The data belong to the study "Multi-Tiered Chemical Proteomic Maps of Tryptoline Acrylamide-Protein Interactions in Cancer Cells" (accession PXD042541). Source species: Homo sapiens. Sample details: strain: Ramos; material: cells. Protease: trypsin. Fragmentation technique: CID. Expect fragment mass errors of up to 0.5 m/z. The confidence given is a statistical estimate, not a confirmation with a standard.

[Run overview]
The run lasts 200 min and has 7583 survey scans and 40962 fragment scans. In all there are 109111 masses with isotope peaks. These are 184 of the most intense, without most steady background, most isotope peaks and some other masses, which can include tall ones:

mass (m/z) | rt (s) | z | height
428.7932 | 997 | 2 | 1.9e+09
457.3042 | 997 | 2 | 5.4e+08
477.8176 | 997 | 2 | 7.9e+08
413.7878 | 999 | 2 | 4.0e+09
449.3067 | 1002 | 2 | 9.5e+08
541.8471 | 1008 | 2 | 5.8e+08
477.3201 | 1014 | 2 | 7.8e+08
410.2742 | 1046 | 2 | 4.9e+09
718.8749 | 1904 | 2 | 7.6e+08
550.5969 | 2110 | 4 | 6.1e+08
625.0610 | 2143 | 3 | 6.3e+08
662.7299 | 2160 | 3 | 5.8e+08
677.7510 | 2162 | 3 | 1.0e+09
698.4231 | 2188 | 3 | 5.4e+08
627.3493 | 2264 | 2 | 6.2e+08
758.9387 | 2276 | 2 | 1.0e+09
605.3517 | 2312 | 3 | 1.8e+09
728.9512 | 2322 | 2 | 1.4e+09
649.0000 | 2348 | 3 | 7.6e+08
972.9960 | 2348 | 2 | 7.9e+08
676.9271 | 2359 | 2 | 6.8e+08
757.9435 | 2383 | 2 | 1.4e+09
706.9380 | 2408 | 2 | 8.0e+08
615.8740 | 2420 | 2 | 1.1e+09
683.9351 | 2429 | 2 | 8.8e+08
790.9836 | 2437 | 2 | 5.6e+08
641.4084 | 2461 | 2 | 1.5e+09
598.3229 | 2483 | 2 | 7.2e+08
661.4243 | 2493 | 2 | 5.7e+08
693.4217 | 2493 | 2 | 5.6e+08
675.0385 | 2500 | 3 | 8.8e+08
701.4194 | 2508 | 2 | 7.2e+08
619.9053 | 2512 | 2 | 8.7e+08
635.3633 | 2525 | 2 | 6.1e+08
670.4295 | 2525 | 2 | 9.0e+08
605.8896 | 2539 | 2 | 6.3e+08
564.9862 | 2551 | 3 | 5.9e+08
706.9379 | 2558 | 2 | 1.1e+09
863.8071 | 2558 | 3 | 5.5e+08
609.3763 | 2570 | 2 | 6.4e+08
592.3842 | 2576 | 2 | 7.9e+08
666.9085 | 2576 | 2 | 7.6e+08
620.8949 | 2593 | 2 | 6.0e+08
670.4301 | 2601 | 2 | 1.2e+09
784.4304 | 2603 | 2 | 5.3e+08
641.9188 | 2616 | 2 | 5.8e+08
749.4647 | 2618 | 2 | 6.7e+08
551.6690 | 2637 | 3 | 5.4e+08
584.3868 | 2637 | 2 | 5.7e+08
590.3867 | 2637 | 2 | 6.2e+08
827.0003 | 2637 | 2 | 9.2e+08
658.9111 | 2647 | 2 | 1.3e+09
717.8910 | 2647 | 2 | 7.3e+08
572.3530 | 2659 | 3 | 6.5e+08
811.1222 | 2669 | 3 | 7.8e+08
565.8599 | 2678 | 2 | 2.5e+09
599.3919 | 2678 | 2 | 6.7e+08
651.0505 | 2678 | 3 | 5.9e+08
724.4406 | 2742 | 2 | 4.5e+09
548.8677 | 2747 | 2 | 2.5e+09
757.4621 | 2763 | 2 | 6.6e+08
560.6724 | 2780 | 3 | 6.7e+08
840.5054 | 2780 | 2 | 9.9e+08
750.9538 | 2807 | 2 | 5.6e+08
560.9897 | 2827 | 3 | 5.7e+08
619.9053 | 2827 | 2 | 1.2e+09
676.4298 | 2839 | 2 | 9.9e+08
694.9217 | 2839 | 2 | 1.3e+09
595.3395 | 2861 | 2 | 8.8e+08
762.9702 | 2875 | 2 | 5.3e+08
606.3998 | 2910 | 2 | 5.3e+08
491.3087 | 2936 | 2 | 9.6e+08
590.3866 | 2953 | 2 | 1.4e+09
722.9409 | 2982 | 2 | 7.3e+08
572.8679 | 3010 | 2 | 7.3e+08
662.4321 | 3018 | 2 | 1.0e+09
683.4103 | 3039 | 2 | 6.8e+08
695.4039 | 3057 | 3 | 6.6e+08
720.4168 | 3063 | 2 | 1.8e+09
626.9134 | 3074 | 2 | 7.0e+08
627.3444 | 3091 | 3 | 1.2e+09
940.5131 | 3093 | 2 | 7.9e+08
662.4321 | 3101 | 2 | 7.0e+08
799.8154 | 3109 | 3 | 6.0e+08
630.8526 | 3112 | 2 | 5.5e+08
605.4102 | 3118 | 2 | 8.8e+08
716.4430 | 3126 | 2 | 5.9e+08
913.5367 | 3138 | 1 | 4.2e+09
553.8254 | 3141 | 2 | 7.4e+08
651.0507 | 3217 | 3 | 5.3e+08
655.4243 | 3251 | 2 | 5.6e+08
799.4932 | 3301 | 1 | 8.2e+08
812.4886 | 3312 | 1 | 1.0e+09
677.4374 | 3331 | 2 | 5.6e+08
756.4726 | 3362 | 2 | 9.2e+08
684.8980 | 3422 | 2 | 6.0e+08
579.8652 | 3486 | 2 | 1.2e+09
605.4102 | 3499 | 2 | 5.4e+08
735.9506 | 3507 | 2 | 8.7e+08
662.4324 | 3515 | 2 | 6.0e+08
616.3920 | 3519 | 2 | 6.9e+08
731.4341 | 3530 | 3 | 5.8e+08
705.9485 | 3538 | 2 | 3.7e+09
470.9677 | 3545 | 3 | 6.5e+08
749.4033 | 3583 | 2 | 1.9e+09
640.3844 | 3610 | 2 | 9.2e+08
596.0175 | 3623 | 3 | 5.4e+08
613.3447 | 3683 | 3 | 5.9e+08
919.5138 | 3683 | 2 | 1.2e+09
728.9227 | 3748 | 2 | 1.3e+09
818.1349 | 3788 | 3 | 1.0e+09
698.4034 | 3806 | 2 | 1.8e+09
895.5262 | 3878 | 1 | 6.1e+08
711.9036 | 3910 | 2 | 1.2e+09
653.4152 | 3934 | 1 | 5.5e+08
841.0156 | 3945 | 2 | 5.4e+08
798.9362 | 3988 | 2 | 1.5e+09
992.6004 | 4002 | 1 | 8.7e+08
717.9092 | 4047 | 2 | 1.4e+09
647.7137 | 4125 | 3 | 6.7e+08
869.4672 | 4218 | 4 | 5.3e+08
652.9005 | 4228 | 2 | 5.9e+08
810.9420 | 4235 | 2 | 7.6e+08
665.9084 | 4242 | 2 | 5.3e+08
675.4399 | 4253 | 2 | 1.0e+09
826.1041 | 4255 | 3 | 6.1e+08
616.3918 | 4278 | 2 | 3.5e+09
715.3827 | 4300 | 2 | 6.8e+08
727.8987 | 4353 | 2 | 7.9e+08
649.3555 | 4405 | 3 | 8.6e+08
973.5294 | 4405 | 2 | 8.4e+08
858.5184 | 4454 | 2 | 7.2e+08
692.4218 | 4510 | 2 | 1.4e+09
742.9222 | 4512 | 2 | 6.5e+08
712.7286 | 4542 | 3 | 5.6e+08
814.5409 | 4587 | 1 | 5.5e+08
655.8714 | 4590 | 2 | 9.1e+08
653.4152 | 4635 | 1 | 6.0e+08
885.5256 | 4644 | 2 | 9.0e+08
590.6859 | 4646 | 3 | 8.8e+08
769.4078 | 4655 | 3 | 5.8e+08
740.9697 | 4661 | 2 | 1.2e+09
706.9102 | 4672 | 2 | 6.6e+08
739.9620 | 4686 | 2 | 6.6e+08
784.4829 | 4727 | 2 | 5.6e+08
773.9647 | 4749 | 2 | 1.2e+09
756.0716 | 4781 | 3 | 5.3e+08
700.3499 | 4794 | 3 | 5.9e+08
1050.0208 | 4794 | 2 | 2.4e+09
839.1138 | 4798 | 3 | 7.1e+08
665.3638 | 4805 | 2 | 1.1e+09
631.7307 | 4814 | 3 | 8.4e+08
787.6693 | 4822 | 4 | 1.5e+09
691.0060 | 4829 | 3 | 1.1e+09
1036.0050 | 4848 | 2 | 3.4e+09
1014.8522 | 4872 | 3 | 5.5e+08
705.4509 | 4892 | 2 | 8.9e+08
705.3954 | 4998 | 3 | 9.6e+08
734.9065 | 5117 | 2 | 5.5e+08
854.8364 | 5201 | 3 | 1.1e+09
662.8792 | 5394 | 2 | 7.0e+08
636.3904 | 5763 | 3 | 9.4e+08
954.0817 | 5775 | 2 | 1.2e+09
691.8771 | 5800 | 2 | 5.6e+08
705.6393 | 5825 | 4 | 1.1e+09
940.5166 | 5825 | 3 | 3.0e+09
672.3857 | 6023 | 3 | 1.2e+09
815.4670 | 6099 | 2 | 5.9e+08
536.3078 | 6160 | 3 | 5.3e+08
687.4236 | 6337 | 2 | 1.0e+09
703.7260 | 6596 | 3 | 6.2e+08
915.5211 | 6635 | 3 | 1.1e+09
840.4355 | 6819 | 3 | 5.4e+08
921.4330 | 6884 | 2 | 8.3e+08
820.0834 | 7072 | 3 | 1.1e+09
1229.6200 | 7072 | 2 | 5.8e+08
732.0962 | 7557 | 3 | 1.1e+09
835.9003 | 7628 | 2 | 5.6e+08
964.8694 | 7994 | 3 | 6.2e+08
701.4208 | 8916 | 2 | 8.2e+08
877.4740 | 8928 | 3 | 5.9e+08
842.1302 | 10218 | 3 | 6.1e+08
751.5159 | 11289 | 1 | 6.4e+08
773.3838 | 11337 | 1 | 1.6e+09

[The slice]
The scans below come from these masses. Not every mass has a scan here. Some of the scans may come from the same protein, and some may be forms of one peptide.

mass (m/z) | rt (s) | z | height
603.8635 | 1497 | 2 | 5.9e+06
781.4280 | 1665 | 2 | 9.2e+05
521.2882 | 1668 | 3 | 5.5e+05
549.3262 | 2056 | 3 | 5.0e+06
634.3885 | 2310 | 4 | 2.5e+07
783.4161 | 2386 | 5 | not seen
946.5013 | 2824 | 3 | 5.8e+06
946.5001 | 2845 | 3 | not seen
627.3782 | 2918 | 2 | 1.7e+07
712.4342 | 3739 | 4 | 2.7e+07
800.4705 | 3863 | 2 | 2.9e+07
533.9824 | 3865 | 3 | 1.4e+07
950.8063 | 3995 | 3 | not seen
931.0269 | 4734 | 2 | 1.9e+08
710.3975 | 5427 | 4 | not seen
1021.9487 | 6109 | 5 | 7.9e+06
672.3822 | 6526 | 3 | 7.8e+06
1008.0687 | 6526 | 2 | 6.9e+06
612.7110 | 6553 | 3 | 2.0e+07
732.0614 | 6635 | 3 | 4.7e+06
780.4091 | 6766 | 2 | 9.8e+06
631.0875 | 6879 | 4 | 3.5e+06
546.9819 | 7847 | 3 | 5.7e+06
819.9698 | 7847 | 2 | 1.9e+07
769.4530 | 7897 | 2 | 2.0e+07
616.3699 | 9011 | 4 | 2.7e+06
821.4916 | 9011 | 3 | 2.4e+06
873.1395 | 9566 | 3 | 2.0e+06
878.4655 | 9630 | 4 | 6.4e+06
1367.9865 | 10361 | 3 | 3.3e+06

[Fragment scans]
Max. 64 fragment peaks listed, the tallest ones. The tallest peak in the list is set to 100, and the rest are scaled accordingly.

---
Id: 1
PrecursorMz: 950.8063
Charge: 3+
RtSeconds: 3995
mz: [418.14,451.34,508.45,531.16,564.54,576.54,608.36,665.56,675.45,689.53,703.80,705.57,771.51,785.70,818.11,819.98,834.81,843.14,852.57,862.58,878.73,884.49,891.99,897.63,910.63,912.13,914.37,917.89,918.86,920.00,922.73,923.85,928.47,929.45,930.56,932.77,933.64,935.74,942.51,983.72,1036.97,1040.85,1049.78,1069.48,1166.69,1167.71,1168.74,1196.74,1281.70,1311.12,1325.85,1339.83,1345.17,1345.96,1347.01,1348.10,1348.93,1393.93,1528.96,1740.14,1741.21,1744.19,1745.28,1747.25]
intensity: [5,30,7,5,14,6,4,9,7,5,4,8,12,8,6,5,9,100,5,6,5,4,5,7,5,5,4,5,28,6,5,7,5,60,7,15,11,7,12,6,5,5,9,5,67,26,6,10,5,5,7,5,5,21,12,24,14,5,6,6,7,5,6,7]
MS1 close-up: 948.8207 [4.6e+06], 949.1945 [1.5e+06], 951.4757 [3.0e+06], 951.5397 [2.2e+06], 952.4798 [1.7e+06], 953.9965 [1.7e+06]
Call: [TMTpro]-PK[TMTpro]PEC[Carbamidomethyl]EGYDPNALYC[Carbamidomethyl]IC[Carbamidomethyl]R, secure, 99%
Protein: Death-inducer obliterator 1 (DIDO1, Q9BTC0)
Identified fragments: b2²⁺ = 418.14; b4²⁺ = 531.16; y4 = 608.36; y5 = 771.51; b8²⁺ = 785.70; b2 = 834.81; b9²⁺ = 843.14; y6 = 884.49; b13²⁺ = 1040.85; y8 = 1069.48; y9 = 1166.69; y9 iso1 = 1167.71; y10 = 1281.70

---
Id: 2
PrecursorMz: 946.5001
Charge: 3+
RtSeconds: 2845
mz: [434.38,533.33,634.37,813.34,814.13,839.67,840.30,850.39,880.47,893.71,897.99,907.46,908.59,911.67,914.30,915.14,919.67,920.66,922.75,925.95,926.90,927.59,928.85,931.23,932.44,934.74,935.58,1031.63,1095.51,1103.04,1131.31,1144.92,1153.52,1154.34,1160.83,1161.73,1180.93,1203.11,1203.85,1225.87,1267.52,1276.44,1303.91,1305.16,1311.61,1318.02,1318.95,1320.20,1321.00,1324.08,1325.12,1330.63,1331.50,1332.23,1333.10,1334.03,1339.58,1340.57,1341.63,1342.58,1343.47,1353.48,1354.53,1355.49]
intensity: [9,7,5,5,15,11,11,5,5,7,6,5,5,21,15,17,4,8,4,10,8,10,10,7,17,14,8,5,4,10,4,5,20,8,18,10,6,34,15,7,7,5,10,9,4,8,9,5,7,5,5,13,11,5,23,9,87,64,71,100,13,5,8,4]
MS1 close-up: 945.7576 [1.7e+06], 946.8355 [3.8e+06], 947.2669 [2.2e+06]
Call: [TMTpro]-EVTGSSQQTLWRPEGTQSTATLR, probable, 90%
Protein: Transmembrane channel-like protein 6 (TMC6, Q7Z403)
Identified fragments: b1 = 434.38; b2 = 533.33; b3 = 634.37; b12²⁺ = 839.67; y9 = 934.74; y9 iso1 = 935.58; b16²⁺ = 1031.63; b17²⁺ = 1095.51; y20²⁺ = 1103.04; y21²⁺ = 1153.52; y11 = 1160.83; y11 iso1 = 1161.73; y22²⁺ = 1203.11; b22²⁺ = 1332.23

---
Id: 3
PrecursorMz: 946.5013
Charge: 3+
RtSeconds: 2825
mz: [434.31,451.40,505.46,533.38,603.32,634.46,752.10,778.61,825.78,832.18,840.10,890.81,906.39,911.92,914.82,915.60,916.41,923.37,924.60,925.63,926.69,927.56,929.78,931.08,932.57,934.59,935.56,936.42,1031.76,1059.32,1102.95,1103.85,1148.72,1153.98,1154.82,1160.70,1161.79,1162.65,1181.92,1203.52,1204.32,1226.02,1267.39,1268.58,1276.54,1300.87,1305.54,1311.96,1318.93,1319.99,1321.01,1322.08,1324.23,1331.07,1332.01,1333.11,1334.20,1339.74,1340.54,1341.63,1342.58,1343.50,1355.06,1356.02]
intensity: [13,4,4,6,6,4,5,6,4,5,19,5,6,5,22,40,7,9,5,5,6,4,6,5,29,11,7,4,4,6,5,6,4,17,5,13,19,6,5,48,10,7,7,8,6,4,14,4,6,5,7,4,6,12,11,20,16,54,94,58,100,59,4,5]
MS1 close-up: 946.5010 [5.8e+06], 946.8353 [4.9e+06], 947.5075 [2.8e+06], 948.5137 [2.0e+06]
Same precursor as scan 2 and at about the same time. Shared peaks include scan 2's b1, b2, b3, b16²⁺, y9 and y11.
Call: [TMTpro]-EVTGSSQQTLWRPEGTQSTATLR, probable, 90%
Protein: Transmembrane channel-like protein 6 (TMC6, Q7Z403)
Identified fragments: b1 = 434.31; a2 = 505.46; b2 = 533.38; b3 = 634.46; y13²⁺ = 752.10; b5 = 778.61; y16²⁺ = 923.37; y9 = 934.59; y9 iso1 = 935.56; b16²⁺ = 1031.76; y11 = 1160.70

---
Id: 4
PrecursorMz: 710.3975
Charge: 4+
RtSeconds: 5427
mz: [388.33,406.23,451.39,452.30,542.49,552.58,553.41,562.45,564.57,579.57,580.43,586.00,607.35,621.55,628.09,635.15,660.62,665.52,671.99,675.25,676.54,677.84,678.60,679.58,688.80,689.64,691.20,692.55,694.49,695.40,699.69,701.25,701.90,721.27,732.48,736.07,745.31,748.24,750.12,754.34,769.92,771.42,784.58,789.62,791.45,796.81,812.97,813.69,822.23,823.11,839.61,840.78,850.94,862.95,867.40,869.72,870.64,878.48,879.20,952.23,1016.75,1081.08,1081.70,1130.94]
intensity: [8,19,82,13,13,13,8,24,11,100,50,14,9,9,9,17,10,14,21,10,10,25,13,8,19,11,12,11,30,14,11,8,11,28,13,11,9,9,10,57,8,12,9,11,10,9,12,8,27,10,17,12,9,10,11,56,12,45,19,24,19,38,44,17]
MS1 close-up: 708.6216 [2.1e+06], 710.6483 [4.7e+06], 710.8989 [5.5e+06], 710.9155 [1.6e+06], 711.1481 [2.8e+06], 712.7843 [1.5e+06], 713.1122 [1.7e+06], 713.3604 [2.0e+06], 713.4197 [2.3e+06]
Call: [TMTpro]-HLTTLTNQEQATIFEEVQK[TMTpro], secure, 99%
Protein: TBC1 domain family member 1 (TBC1D1, Q86TI0)
Identified fragments: y1 = 451.39; y1 iso1 = 452.30; y2 = 579.57; y2 iso1 = 580.43; b8²⁺ = 607.35; b9²⁺ = 671.99; b10²⁺ = 736.07; b11²⁺ = 771.42; b12²⁺ = 822.23; b13-H2O²⁺ = 869.72; b13²⁺ = 878.48; b14²⁺ = 952.23; b15²⁺ = 1016.75; b16²⁺ = 1081.08; b17²⁺ = 1130.94

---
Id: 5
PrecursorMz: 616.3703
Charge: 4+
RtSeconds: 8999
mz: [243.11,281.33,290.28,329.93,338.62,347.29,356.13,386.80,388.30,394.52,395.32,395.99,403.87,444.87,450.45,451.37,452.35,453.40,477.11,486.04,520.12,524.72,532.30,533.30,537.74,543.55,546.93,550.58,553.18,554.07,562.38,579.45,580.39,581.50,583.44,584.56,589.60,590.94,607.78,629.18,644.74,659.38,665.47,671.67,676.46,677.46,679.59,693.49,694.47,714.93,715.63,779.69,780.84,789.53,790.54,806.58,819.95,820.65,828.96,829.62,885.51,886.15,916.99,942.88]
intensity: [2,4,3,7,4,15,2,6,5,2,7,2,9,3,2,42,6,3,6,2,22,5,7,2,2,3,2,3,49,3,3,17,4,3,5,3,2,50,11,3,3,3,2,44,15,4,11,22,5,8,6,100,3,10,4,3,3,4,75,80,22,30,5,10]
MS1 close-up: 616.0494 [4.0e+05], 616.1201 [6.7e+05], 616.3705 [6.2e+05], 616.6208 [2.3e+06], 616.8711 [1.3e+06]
Call: [TMTpro]-RLVALLEEEAEVINQK[TMTpro], secure, 99%
Protein: Bcl-2-like protein 12 (BCL2L12, Q9HB09)
Identified fragments: y3²⁺ = 347.29; y4²⁺ = 403.87; y1 = 451.37; y1 iso1 = 452.35; y2 = 579.45; y2 iso1 = 580.39; y3-NH3 = 676.46; y3-NH3 iso1 = 677.46; b9²⁺ = 679.59; y3 = 693.49; y3 iso1 = 694.47; b10²⁺ = 714.93; b11²⁺ = 779.69; y4-NH3 = 789.53; y4-NH3 iso1 = 790.54; y4 = 806.58; b12²⁺ = 828.96; b13²⁺ = 885.51; b14²⁺ = 942.88

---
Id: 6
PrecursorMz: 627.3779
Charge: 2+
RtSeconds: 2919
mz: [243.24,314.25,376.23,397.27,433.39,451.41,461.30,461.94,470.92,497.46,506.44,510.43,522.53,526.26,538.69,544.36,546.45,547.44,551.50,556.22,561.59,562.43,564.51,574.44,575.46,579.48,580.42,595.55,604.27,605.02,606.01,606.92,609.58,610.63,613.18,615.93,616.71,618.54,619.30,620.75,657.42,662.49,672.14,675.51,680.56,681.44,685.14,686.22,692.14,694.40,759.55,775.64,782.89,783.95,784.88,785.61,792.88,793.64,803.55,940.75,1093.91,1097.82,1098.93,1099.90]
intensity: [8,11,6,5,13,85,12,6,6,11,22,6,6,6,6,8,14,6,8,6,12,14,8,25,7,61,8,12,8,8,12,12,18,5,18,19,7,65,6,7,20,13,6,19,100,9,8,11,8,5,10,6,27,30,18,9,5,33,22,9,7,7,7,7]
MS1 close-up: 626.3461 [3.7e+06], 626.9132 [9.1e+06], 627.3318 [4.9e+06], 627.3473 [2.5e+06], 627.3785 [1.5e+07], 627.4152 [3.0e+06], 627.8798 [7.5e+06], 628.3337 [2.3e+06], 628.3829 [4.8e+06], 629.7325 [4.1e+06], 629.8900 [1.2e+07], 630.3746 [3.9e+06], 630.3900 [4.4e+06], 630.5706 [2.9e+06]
Call: LEAFLTQK[TMTpro], secure, 99%
Protein: Dual specificity mitogen-activated protein kinase kinase 2 (MAP2K2, P36507) (or a close relative)
Identified fragments: b2 = 243.24; b3 = 314.25; y4²⁺ = 397.27; y1-H2O or a4 = 433.39; y1 = 451.41; b4 = 461.30; y5-H2O²⁺ = 461.94; y5²⁺ = 470.92; y6²⁺ = 506.44; a5 = 546.45; y2-NH3 = 562.43; b5 = 574.44; b5 iso1 = 575.46; y2 = 579.48; y2 iso1 = 580.42; precursor-H2O²⁺ = 618.54; b6-H2O = 657.42; y3-H2O = 662.49; b6 = 675.51; y3 = 680.56; y3 iso1 = 681.44; y4-H2O = 775.64; b7-H2O = 785.61; y4 = 793.64; b7 = 803.55; y5 = 940.75

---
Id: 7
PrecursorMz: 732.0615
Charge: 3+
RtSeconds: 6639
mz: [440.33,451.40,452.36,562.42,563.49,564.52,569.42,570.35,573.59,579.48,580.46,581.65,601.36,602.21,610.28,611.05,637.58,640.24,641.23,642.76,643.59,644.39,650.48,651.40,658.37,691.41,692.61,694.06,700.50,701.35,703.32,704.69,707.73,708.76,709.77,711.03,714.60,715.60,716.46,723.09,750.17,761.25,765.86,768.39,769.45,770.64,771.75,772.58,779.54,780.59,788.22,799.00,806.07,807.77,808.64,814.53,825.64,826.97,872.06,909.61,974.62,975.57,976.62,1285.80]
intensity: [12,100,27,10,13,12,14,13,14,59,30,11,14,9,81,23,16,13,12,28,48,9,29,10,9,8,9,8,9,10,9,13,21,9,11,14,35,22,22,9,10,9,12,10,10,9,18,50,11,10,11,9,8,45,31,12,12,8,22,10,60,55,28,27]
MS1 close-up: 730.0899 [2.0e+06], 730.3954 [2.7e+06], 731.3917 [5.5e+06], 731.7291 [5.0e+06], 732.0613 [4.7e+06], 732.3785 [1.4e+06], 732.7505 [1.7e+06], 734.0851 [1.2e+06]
Call: [TMTpro]-QEPENDQGVVSQAGK[TMTpro], probable, 90%
Protein: Death-inducer obliterator 1 (DIDO1, Q9BTC0)
Identified fragments: y1 = 451.40; y1 iso1 = 452.36; b2 = 562.42; b7²⁺ = 573.59; y3 = 579.48; y3 iso1 = 580.46; y12²⁺ = 768.39

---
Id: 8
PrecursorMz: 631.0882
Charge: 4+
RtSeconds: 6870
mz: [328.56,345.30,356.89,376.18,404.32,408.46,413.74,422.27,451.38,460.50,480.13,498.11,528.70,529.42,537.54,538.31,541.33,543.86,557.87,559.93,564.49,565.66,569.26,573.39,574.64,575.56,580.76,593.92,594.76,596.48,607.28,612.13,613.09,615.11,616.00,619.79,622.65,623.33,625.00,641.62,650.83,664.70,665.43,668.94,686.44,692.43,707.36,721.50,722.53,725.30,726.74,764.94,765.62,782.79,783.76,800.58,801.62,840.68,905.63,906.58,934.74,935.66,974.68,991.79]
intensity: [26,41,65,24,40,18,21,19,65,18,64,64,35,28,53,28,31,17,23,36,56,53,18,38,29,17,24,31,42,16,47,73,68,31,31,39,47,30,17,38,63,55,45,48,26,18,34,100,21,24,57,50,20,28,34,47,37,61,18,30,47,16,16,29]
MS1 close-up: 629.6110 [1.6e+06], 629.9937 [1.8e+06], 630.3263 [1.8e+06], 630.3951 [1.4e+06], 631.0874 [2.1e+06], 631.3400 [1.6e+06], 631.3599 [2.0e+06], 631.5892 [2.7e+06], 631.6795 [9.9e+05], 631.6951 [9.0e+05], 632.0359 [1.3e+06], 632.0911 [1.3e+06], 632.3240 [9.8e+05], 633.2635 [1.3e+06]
Call: [TMTpro]-VHNGMDDLILDGHNILDGLR, secure, 99%
Protein: Golgi SNAP receptor complex member 2 (GOSR2, O14653)
Identified fragments: b3²⁺ = 328.56; y3 = 345.30; b4²⁺ = 356.89; b1 = 404.32; y11³⁺ = 408.46; b5²⁺ = 422.27; y4 = 460.50; b7²⁺ = 537.54; b2 = 541.33; y5 = 573.39; b8²⁺ = 593.92; y11²⁺ = 612.13; y17³⁺ = 623.33; y6 = 686.44; y13²⁺ = 725.30; y14²⁺ = 782.79; y7 = 800.58; y16²⁺ = 905.63

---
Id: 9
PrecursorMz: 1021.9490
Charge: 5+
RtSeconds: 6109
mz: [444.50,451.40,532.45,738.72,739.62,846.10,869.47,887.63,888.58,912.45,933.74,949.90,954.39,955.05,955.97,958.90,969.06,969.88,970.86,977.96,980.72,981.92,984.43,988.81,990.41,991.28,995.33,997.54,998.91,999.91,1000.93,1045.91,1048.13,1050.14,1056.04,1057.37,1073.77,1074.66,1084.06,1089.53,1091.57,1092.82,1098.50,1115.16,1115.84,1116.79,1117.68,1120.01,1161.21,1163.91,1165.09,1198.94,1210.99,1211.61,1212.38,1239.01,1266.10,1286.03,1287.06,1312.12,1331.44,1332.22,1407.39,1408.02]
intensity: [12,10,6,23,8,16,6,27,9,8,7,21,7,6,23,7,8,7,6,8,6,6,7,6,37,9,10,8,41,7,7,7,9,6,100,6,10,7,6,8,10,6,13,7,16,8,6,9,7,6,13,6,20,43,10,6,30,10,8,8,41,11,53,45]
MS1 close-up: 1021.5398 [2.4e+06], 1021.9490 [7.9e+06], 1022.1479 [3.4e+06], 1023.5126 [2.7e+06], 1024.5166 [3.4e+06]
Call: [TMTpro]-GGLVGQAPMPVPEEK[TMTpro]EPASSPWASGEK[TMTpro]PPAGSEQDGWK[TMTpro] picked at isotope +1, probable, 85%
Protein: Death-inducer obliterator 1 (DIDO1, Q9BTC0)
Identified fragments: b7²⁺ = 444.50; y1 = 451.40; b3 = 532.45; y11²⁺ = 738.72; b7 = 887.63; b7 iso1 = 888.58; b15²⁺ = 1050.14; b9 = 1115.84; b9 iso1 = 1116.79; b18²⁺ = 1198.94; b20²⁺ = 1286.03

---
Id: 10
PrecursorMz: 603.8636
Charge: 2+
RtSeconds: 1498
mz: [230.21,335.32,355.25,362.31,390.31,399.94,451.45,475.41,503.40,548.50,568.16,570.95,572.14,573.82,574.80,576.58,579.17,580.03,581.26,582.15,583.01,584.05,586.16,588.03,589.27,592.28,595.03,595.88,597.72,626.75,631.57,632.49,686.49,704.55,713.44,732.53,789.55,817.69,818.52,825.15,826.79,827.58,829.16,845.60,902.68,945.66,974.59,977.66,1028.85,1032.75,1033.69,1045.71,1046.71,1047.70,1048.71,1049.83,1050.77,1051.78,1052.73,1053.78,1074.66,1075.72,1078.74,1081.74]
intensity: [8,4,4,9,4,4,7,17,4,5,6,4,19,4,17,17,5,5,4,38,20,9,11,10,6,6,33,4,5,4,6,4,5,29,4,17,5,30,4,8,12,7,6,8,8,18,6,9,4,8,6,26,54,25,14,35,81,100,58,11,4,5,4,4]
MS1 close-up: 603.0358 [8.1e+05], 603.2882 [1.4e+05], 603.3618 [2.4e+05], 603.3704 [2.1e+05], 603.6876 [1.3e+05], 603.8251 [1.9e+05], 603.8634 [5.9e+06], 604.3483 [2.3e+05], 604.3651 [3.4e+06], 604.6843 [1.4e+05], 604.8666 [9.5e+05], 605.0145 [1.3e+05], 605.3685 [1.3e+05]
Call: [TMTpro]-GLTQIQSR, secure, 99%
Protein: Gem-associated protein 4 (GEMIN4, P57678)
Identified fragments: b1 = 362.31; y3 = 390.31; b2 = 475.41; y4 = 503.40; a3 = 548.50; b3 = 576.58; precursor-H2O²⁺ = 595.03; y5 = 631.57; b4-H2O = 686.49; b4 = 704.55; y6 = 732.53; b5 = 817.69; b5 iso1 = 818.52; y7 = 845.60; b6 = 945.66; b7 = 1032.75; b7 iso1 = 1033.69

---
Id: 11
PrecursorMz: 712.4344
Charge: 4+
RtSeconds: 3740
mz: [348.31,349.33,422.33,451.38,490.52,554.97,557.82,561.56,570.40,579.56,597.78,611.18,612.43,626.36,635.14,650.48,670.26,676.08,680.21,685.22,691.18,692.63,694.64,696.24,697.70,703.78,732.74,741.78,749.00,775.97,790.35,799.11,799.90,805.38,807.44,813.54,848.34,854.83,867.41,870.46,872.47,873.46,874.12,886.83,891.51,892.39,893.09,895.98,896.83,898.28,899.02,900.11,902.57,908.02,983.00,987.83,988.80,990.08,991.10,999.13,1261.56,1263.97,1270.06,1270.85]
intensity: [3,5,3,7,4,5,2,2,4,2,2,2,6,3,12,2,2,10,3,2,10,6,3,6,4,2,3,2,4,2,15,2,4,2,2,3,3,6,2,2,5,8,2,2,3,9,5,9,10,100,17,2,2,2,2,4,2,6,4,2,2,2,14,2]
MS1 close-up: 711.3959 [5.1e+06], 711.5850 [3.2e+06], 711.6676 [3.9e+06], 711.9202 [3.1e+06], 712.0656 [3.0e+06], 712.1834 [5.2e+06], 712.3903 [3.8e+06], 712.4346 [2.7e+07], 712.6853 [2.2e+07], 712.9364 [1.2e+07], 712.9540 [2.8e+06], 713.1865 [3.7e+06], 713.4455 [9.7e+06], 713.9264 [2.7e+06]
Call: [TMTpro]-K[TMTpro]LEELELDEQQK[TMTpro]K[TMTpro], secure, 99%
Protein: Dual specificity mitogen-activated protein kinase kinase 2 (MAP2K2, P36507)
Identified fragments: y1 = 451.38; b4²⁺ = 554.97; y5²⁺ = 635.14; b6²⁺ = 676.08; y6²⁺ = 692.63; b7²⁺ = 732.74; y7²⁺ = 749.00; b8²⁺ = 790.35; y8²⁺ = 813.54; y11²⁺ = 999.13

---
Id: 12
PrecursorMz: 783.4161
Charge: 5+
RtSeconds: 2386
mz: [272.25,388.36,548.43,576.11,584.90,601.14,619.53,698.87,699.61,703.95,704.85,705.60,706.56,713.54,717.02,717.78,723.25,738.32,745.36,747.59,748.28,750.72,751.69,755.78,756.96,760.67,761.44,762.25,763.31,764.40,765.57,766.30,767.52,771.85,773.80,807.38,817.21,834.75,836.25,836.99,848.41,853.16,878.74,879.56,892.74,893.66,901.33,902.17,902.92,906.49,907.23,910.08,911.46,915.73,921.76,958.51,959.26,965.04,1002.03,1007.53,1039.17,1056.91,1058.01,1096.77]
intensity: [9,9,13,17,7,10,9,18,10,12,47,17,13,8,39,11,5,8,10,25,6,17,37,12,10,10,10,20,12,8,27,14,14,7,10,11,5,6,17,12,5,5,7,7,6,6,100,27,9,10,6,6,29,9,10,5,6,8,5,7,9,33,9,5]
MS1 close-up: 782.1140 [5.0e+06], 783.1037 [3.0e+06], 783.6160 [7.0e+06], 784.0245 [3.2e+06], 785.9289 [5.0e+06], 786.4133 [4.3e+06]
Call: [TMTpro]-AELFQQEQQSADK[TMTpro]PASLPPASQASNHRDPR picked at isotope +1, probable, 85%
Protein: Death-inducer obliterator 1 (DIDO1, Q9BTC0)
Identified fragments: y2 = 272.25; y17³⁺ = 601.14; y13²⁺ = 717.02; y18³⁺ = 745.36; b4 = 765.57; y20³⁺ = 807.38; y15²⁺ = 817.21; y21³⁺ = 836.25; b5 = 893.66; y17²⁺ = 901.33; y23³⁺ = 921.76; b13²⁺ = 1056.91

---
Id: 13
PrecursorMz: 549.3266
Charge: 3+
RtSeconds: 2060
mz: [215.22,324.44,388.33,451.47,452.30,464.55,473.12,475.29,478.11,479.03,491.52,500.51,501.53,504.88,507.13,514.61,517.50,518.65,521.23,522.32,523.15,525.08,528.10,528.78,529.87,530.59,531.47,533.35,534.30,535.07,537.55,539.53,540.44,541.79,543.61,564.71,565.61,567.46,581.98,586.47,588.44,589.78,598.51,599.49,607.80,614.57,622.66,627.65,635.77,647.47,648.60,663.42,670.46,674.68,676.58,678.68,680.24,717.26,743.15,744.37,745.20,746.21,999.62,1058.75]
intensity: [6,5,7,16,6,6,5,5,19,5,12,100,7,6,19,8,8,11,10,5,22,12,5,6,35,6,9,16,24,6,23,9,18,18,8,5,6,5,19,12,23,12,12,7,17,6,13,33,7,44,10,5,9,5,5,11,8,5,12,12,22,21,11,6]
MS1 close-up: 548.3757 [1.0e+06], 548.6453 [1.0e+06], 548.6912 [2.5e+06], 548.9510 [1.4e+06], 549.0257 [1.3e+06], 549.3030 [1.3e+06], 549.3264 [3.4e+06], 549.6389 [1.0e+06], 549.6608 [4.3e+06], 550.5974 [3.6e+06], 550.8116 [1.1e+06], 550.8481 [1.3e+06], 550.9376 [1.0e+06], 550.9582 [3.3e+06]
Call: DVK[TMTpro]PSNILVNSR, secure, 98%
Protein: Dual specificity mitogen-activated protein kinase kinase 2 (MAP2K2, P36507) (or a close relative)
Identified fragments: b2 = 215.22; b3²⁺ = 324.44; y4 = 475.29; y10³⁺ = 478.11; y9²⁺ = 500.51; b7²⁺ = 529.87; precursor-H2O³⁺ = 543.61; b8²⁺ = 586.47; y5 = 588.44; b3 = 647.47; b3 iso1 = 648.60; y9 = 999.62; b7 = 1058.75

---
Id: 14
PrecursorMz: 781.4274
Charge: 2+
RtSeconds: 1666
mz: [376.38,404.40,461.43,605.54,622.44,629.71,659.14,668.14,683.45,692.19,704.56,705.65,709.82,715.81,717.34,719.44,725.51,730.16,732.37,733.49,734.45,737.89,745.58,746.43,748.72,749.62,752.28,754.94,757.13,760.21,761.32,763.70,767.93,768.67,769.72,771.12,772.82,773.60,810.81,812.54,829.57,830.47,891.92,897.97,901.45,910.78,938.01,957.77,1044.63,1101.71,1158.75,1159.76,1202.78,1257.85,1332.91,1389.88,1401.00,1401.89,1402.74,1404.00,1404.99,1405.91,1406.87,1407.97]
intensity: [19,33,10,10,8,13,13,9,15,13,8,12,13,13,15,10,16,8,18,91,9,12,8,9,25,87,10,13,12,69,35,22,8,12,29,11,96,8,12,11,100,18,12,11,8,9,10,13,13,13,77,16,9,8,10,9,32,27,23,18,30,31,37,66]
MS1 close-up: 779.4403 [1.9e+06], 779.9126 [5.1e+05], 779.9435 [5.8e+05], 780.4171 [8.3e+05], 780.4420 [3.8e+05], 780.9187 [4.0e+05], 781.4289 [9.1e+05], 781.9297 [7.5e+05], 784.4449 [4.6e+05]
Call: [TMTpro]-VGGSQPPFQGQR, secure, 99%
Protein: Death-inducer obliterator 1 (DIDO1, Q9BTC0)
Identified fragments: a1 = 376.38; b1 = 404.40; b2 = 461.43; b4 = 605.54; a5 = 705.65; y6 = 732.37; b5 = 733.49; b5 iso1 = 734.45; precursor-H2O²⁺ = 772.82; b6-H2O or y7-NH3 = 812.54; y7 = 829.57; y8 = 957.77; y9 = 1044.63; y10 = 1101.71; y11 = 1158.75; y11 iso1 = 1159.76; b9 = 1202.78

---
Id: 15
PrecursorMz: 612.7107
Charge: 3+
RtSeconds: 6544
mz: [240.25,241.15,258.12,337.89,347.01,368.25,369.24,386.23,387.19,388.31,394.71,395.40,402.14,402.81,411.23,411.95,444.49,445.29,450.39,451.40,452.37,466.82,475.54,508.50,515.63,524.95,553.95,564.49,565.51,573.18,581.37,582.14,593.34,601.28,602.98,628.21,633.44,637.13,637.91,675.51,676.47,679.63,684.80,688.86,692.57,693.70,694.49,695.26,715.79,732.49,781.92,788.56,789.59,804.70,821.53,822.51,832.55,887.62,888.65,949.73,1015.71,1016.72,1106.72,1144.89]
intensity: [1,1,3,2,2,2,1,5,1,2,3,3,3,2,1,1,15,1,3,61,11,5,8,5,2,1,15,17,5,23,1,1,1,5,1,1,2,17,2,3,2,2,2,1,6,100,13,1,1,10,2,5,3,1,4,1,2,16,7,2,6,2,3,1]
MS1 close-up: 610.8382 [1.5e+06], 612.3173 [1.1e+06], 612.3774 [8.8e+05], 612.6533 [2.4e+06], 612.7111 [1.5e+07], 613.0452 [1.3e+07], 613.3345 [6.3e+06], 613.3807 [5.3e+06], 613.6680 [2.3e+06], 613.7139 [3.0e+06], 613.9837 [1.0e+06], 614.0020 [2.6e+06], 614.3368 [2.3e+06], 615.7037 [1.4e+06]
Call: [TMTpro]-LEQLVQEQLK[TMTpro], secure, 99%
Protein: Bcl-2-like protein 12 (BCL2L12, Q9HB09)
Identified fragments: b5²⁺ = 444.49; y1 = 451.40; y1 iso1 = 452.37; y5²⁺ = 475.54; b6²⁺ = 508.50; y2 = 564.49; y2 iso1 = 565.51; b7²⁺ = 573.18; b8²⁺ or y8-NH3²⁺ = 637.13; y3 = 692.57; b9²⁺ = 693.70; b4 = 788.56; b4 iso1 = 789.59; y4 = 821.53; y4 iso1 = 822.51; b5 = 887.62; b5 iso1 = 888.65; y5 = 949.73; b6 = 1015.71; b6 iso1 = 1016.72

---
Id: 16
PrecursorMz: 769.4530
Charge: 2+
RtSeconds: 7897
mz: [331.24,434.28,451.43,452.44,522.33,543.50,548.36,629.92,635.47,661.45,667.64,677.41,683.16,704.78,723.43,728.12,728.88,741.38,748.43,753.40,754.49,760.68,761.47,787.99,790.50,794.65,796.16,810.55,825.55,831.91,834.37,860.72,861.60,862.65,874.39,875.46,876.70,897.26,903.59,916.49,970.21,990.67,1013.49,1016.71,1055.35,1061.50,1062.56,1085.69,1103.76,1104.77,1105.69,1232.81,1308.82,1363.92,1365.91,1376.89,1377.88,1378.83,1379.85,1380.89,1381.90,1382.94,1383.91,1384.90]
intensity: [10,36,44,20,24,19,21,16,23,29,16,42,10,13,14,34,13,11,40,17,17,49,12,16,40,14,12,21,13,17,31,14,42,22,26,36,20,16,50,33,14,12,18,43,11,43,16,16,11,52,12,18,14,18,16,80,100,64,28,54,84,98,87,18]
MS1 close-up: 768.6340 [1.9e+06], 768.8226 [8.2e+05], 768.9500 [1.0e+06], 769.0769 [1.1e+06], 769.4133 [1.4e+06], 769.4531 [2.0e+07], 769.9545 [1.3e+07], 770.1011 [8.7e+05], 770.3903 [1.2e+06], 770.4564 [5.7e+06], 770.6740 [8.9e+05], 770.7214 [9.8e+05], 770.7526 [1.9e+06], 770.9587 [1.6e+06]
Call: [TMTpro]-ENELIISFLR, secure, 99%
Protein: TBC1 domain family member 1 (TBC1D1, Q86TI0)
Identified fragments: b1 = 434.28; y4 = 522.33; b2 = 548.36; y5 = 635.47; b3 = 677.41; y6 = 748.43; precursor-H2O²⁺ = 760.68; b4 = 790.50; y7 = 861.60; y7 iso1 = 862.65; b5 = 903.59; y8 = 990.67; b6 = 1016.71; b7-H2O = 1085.69; b7 = 1103.76; y9 = 1104.77; y9 iso1 = 1105.69; b8-H2O = 1232.81; b9 = 1363.92

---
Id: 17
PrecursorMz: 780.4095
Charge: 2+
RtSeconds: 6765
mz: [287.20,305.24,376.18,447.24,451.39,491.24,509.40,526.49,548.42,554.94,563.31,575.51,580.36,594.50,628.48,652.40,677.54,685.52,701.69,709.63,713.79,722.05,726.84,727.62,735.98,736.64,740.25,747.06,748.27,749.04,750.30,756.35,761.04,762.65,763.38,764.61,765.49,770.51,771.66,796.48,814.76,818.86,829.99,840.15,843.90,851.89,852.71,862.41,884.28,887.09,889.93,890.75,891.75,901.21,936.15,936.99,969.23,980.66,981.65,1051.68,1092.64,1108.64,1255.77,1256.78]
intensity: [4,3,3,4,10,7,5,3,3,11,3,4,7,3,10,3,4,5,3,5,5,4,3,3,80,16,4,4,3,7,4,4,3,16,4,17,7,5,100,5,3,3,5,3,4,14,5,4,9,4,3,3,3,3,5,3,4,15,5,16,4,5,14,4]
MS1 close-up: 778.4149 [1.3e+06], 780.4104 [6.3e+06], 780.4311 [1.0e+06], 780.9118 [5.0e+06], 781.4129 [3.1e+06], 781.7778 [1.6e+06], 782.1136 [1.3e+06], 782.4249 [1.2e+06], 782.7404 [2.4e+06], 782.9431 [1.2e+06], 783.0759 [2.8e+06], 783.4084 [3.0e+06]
Call: [TMTpro]-AAFGLSEAGFNTA, secure, 99%
Protein: Succinate dehydrogenase [ubiquinone] flavoprotein subunit, mitochondrial (SDHA, P31040)
Identified fragments: y3-H2O = 287.20; y3 = 305.24; y5 = 509.40; y6 = 580.36; b3 = 594.50; a5 = 736.64; b5 = 764.61; b5 iso1 = 765.49; precursor-H2O²⁺ = 771.66; y8 = 796.48; b7 = 980.66; b7 iso1 = 981.65; b8 = 1051.68; b9 = 1108.64; b10 = 1255.77; b10 iso1 = 1256.78

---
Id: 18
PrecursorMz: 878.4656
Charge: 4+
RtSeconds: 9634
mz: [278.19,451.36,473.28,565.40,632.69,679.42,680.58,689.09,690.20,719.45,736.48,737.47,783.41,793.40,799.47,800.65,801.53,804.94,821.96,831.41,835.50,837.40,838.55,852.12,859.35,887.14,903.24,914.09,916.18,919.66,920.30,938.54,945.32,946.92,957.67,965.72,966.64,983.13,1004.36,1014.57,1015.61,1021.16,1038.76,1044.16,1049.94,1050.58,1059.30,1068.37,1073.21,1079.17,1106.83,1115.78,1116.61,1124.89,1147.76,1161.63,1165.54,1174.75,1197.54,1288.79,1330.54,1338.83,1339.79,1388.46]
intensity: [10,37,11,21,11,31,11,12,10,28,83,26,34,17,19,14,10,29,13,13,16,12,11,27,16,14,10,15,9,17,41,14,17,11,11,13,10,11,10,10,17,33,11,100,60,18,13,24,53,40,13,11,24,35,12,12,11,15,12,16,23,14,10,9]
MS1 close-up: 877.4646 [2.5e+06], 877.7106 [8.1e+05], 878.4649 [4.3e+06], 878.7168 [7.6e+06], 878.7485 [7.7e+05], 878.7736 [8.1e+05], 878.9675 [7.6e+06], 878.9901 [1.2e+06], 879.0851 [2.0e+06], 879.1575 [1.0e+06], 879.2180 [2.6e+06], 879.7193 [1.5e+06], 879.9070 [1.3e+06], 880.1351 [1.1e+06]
Call: NYSPYYNTIDDLK[TMTpro]DQIVDLTVGNNK[TMTpro], secure, 99%
Protein: Keratin, type I cytoskeletal 9 (KRT9, P35527) (or a close relative), a common contaminant
Identified fragments: b2 = 278.19; y1 = 451.36; y2 = 565.40; y3 = 679.42; y3 iso1 = 680.58; y10²⁺ = 689.09; y4-NH3 = 719.45; y4 = 736.48; y4 iso1 = 737.47; y16³⁺ = 799.47; y5 = 835.50; b14²⁺ = 1004.36; y22³⁺ = 1049.94; b15²⁺ = 1068.37; b16-H2O²⁺ = 1115.78; b9 = 1116.61; b16²⁺ = 1124.89; b20²⁺ = 1338.83; b21²⁺ = 1388.46

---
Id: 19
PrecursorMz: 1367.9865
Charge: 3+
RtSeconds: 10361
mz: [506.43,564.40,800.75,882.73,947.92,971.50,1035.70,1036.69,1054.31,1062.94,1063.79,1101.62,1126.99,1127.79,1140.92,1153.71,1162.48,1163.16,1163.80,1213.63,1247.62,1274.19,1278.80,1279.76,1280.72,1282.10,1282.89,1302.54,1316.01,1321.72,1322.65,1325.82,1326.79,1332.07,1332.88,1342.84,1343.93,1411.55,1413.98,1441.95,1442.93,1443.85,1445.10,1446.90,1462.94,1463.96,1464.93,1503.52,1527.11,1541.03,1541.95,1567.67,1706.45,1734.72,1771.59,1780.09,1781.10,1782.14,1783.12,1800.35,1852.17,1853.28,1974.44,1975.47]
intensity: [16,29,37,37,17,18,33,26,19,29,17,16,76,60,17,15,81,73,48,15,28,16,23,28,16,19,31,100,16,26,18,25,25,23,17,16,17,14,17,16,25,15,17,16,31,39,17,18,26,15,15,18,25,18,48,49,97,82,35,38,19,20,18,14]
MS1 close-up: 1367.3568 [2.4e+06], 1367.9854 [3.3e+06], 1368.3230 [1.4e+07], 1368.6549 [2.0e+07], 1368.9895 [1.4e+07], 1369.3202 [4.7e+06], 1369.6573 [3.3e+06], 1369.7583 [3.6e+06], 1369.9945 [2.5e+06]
Call: [TMTpro]-GSDWLGDQDAIHYMTEQAPAAVVELENYGMPFSR, secure, 99%
Protein: Succinate dehydrogenase [ubiquinone] flavoprotein subunit, mitochondrial (SDHA, P31040)
Identified fragments: y4 = 506.43; b3 = 564.40; b12²⁺ = 800.75; b14²⁺ = 947.92; y8 = 971.50; b7 = 1035.70; b7 iso1 = 1036.69; b16²⁺ = 1062.94; b17²⁺ = 1126.99; b18²⁺ = 1162.48; b8 = 1163.80; y10 = 1213.63; b9 = 1278.80; y11-NH3 = 1325.82; y11-NH3 iso1 = 1326.79; y11 = 1342.84; y11 iso1 = 1343.93; y12 = 1441.95; b11 = 1462.94; y13 = 1541.03; y13 iso1 = 1541.95; y16 = 1780.09

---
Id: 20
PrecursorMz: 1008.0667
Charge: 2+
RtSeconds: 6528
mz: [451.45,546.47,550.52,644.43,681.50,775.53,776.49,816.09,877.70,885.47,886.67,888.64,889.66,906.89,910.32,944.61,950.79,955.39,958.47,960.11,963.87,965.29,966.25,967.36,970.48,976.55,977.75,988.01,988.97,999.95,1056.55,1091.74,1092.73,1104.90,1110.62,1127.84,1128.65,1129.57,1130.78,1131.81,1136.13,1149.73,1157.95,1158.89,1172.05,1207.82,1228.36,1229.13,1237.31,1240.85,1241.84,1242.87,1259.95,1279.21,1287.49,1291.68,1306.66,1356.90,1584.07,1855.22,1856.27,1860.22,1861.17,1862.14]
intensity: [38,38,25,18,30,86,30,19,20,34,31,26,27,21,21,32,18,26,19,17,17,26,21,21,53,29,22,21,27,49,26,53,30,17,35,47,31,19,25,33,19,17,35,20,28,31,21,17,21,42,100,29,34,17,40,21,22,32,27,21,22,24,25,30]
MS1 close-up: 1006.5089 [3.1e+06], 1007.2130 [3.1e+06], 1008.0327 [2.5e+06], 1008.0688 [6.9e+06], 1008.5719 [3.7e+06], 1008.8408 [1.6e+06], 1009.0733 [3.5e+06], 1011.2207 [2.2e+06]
Call: [TMTpro]-QNLDLLEQLQVANGR, probable, 90%
Protein: TBC1 domain family member 1 (TBC1D1, Q86TI0)
Identified fragments: y6 = 644.43; b4 = 775.53; b4 iso1 = 776.49; y8 = 885.47; b5 = 888.64; y10 = 1127.84; y10 iso1 = 1128.65; b7 = 1130.78; y11 = 1240.85

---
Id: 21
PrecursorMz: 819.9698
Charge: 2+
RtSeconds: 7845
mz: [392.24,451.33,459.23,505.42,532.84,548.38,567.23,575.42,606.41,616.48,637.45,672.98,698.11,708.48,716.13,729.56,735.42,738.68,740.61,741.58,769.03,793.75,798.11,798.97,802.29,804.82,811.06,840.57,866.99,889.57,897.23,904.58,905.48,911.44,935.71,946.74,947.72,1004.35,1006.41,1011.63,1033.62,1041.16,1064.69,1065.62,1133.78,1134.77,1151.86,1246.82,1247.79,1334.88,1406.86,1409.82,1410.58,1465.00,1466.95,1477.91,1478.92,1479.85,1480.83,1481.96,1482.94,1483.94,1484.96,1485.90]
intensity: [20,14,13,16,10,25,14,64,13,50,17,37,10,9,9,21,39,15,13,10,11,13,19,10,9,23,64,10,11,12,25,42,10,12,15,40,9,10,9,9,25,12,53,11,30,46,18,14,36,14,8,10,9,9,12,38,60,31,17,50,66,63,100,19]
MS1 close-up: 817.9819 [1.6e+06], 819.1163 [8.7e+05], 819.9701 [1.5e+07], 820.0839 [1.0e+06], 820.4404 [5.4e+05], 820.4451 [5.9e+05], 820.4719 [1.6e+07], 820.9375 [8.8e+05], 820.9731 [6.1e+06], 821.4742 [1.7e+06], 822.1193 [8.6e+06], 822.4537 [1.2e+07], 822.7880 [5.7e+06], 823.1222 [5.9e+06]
Call: [TMTpro]-SLTESLESILSR, secure, 99%
Protein: TBC1 domain family member 1 (TBC1D1, Q86TI0)
Identified fragments: b1 = 392.24; b2 = 505.42; y5 = 575.42; b3 = 606.41; b4 = 735.42; precursor-H2O²⁺ = 811.06; y8 = 904.58; y8 iso1 = 905.48; b6 = 935.71; y9 = 1033.62; b7 = 1064.69; b7 iso1 = 1065.62; y10 = 1134.77; b9-H2O = 1246.82; y11 = 1247.79; b11 = 1465.00

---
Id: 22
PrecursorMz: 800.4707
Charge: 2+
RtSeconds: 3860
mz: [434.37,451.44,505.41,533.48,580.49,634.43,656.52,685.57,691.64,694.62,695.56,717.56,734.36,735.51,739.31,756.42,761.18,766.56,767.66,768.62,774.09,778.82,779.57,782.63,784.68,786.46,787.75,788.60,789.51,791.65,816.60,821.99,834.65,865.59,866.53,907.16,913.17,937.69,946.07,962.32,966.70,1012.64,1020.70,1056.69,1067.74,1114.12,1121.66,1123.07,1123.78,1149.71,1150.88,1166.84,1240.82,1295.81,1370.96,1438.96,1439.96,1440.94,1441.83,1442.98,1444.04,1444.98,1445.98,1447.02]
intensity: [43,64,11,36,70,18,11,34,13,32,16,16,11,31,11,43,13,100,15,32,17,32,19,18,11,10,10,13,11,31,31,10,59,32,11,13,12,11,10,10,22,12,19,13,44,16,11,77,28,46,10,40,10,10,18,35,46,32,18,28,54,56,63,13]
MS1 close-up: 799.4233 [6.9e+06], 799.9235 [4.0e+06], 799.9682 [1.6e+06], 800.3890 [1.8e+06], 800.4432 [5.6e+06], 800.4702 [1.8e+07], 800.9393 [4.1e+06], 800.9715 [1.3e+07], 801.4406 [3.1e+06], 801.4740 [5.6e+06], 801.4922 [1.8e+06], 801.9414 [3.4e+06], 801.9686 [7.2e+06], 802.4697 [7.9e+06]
Call: [TMTpro]-EVTTVWEK[TMTpro], secure, 99%
Protein: TBC1 domain family member 1 (TBC1D1, Q86TI0)
Identified fragments: b1 = 434.37; y1 = 451.44; a2 = 505.41; b2 = 533.48; y2 = 580.49; b3 = 634.43; b4-H2O = 717.56; b4 = 735.51; y3 = 766.56; y3 iso1 = 767.66; precursor-H2O²⁺ = 791.65; b5-H2O = 816.60; b5 = 834.65; y4 = 865.59; y4 iso1 = 866.53; y5 = 966.70; b6 = 1020.70; y6 = 1067.74; b7 = 1149.71; b7 iso1 = 1150.88; y7 = 1166.84

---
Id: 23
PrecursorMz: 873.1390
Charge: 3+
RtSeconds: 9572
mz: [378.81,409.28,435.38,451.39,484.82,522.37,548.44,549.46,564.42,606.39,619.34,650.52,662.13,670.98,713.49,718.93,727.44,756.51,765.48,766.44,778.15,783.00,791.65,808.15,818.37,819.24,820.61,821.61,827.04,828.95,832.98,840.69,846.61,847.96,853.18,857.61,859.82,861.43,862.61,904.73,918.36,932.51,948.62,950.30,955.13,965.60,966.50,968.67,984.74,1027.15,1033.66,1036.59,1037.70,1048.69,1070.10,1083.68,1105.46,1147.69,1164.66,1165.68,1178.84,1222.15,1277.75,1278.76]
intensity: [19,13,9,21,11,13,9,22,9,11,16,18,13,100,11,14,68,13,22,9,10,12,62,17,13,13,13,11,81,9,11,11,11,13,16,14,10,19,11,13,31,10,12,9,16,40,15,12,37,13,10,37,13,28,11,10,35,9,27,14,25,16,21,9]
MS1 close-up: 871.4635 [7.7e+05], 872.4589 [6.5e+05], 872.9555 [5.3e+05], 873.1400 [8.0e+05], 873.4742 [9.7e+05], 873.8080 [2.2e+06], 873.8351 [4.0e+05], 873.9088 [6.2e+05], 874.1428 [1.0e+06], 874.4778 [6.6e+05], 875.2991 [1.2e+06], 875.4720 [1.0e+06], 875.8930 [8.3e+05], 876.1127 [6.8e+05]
Call: [TMTpro]-QSVHIVENEIQASIDQIFSR, secure, 99%
Protein: Golgi SNAP receptor complex member 2 (GOSR2, O14653)
Identified fragments: b4²⁺ = 378.81; y3 = 409.28; b5²⁺ = 435.38; b6²⁺ = 484.82; y4 = 522.37; b7²⁺ = 549.46; b8²⁺ = 606.39; b3 = 619.34; y5 = 650.52; b9²⁺ = 670.98; b10²⁺ = 727.44; b4 = 756.51; y6 = 765.48; y6 iso1 = 766.44; b11²⁺ = 791.65; b12²⁺ = 827.04; b14-H2O²⁺ = 918.36; y8 = 965.60; y8 iso1 = 966.50; b6 = 968.67; b15²⁺ = 984.74; y9 = 1036.59; y9 iso1 = 1037.70; b16²⁺ = 1048.69; b17²⁺ = 1105.46; y10 = 1164.66; y10 iso1 = 1165.68; b18²⁺ = 1178.84; b19²⁺ = 1222.15; y11 = 1277.75; y11 iso1 = 1278.76

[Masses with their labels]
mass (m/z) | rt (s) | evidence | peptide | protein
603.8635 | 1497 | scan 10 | [TMTpro]-GLTQIQSR | GEMIN4
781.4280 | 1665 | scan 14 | [TMTpro]-VGGSQPPFQGQR | DIDO1
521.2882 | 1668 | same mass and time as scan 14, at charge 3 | [TMTpro]-VGGSQPPFQGQR | DIDO1
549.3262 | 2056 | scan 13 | DVK[TMTpro]PSNILVNSR | MAP2K2 (or a close relative)
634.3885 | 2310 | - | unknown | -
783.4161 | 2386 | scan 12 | [TMTpro]-AELFQQEQQSADK[TMTpro]PASLPPASQASNHRDPR picked at isotope +1 | DIDO1
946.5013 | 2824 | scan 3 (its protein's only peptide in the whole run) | [TMTpro]-EVTGSSQQTLWRPEGTQSTATLR | TMC6 (rests on one peptide)
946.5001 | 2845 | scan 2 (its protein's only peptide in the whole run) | [TMTpro]-EVTGSSQQTLWRPEGTQSTATLR | TMC6 (rests on one peptide)
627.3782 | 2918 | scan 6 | LEAFLTQK[TMTpro] | MAP2K2 (or a close relative)
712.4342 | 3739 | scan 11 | [TMTpro]-K[TMTpro]LEELELDEQQK[TMTpro]K[TMTpro] | MAP2K2
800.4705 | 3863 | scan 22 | [TMTpro]-EVTTVWEK[TMTpro] | TBC1D1
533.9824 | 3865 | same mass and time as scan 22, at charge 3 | [TMTpro]-EVTTVWEK[TMTpro] | TBC1D1
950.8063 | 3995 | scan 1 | [TMTpro]-PK[TMTpro]PEC[Carbamidomethyl]EGYDPNALYC[Carbamidomethyl]IC[Carbamidomethyl]R | DIDO1
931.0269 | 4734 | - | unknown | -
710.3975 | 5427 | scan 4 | [TMTpro]-HLTTLTNQEQATIFEEVQK[TMTpro] | TBC1D1
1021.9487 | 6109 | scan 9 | [TMTpro]-GGLVGQAPMPVPEEK[TMTpro]EPASSPWASGEK[TMTpro]PPAGSEQDGWK[TMTpro] picked at isotope +1 | DIDO1
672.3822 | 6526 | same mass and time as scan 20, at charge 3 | [TMTpro]-QNLDLLEQLQVANGR | TBC1D1
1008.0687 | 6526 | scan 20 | [TMTpro]-QNLDLLEQLQVANGR | TBC1D1
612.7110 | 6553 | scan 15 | [TMTpro]-LEQLVQEQLK[TMTpro] | BCL2L12
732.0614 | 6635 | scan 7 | [TMTpro]-QEPENDQGVVSQAGK[TMTpro] | DIDO1
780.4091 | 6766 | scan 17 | [TMTpro]-AAFGLSEAGFNTA | SDHA
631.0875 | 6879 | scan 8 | [TMTpro]-VHNGMDDLILDGHNILDGLR | GOSR2
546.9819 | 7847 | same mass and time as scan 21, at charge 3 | [TMTpro]-SLTESLESILSR | TBC1D1
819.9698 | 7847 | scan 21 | [TMTpro]-SLTESLESILSR | TBC1D1
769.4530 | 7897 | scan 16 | [TMTpro]-ENELIISFLR | TBC1D1
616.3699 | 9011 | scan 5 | [TMTpro]-RLVALLEEEAEVINQK[TMTpro] | BCL2L12
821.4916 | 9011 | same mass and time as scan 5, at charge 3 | [TMTpro]-RLVALLEEEAEVINQK[TMTpro] | BCL2L12
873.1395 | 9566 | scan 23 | [TMTpro]-QSVHIVENEIQASIDQIFSR | GOSR2
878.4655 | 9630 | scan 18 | NYSPYYNTIDDLK[TMTpro]DQIVDLTVGNNK[TMTpro] | KRT9 (or a close relative), a contaminant
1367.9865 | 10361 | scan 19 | [TMTpro]-GSDWLGDQDAIHYMTEQAPAAVVELENYGMPFSR | SDHA

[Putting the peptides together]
- Scans 1, 7, 9, 12 and 14: 5 peptides of Death-inducer obliterator 1 (DIDO1, Q9BTC0). These scans cover residues 217-231, 257-274, 1532-1561, 1598-1635 and 1743-1754 of its 2240 residues.
- Scans 4, 16, 20, 21 and 22: 5 peptides of TBC1 domain family member 1 (TBC1D1, Q86TI0). These scans cover residues 417-435, 444-453, 503-514, 769-776 and 1093-1107 of its 1168 residues.
- Scans 5 and 15: 2 peptides of Bcl-2-like protein 12 (BCL2L12, Q9HB09). These scans cover residues 98-107 and 128-143 of its 250 residues.
- Scans 6, 11 and 13: 3 peptides of Dual specificity mitogen-activated protein kinase kinase 2 (MAP2K2, P36507). These scans cover residues 40-52, 54-61 and 194-205 of its 400 residues. 2 of the peptides could also come from a close relative.
- Scans 8 and 23: 2 peptides of Golgi SNAP receptor complex member 2 (GOSR2, O14653). These scans cover residues 28-47 and 133-152 of its 212 residues.
- Scans 17 and 19: 2 peptides of Succinate dehydrogenase [ubiquinone] flavoprotein subunit, mitochondrial (SDHA, P31040). These scans cover residues 76-88 and 129-162 of its 664 residues.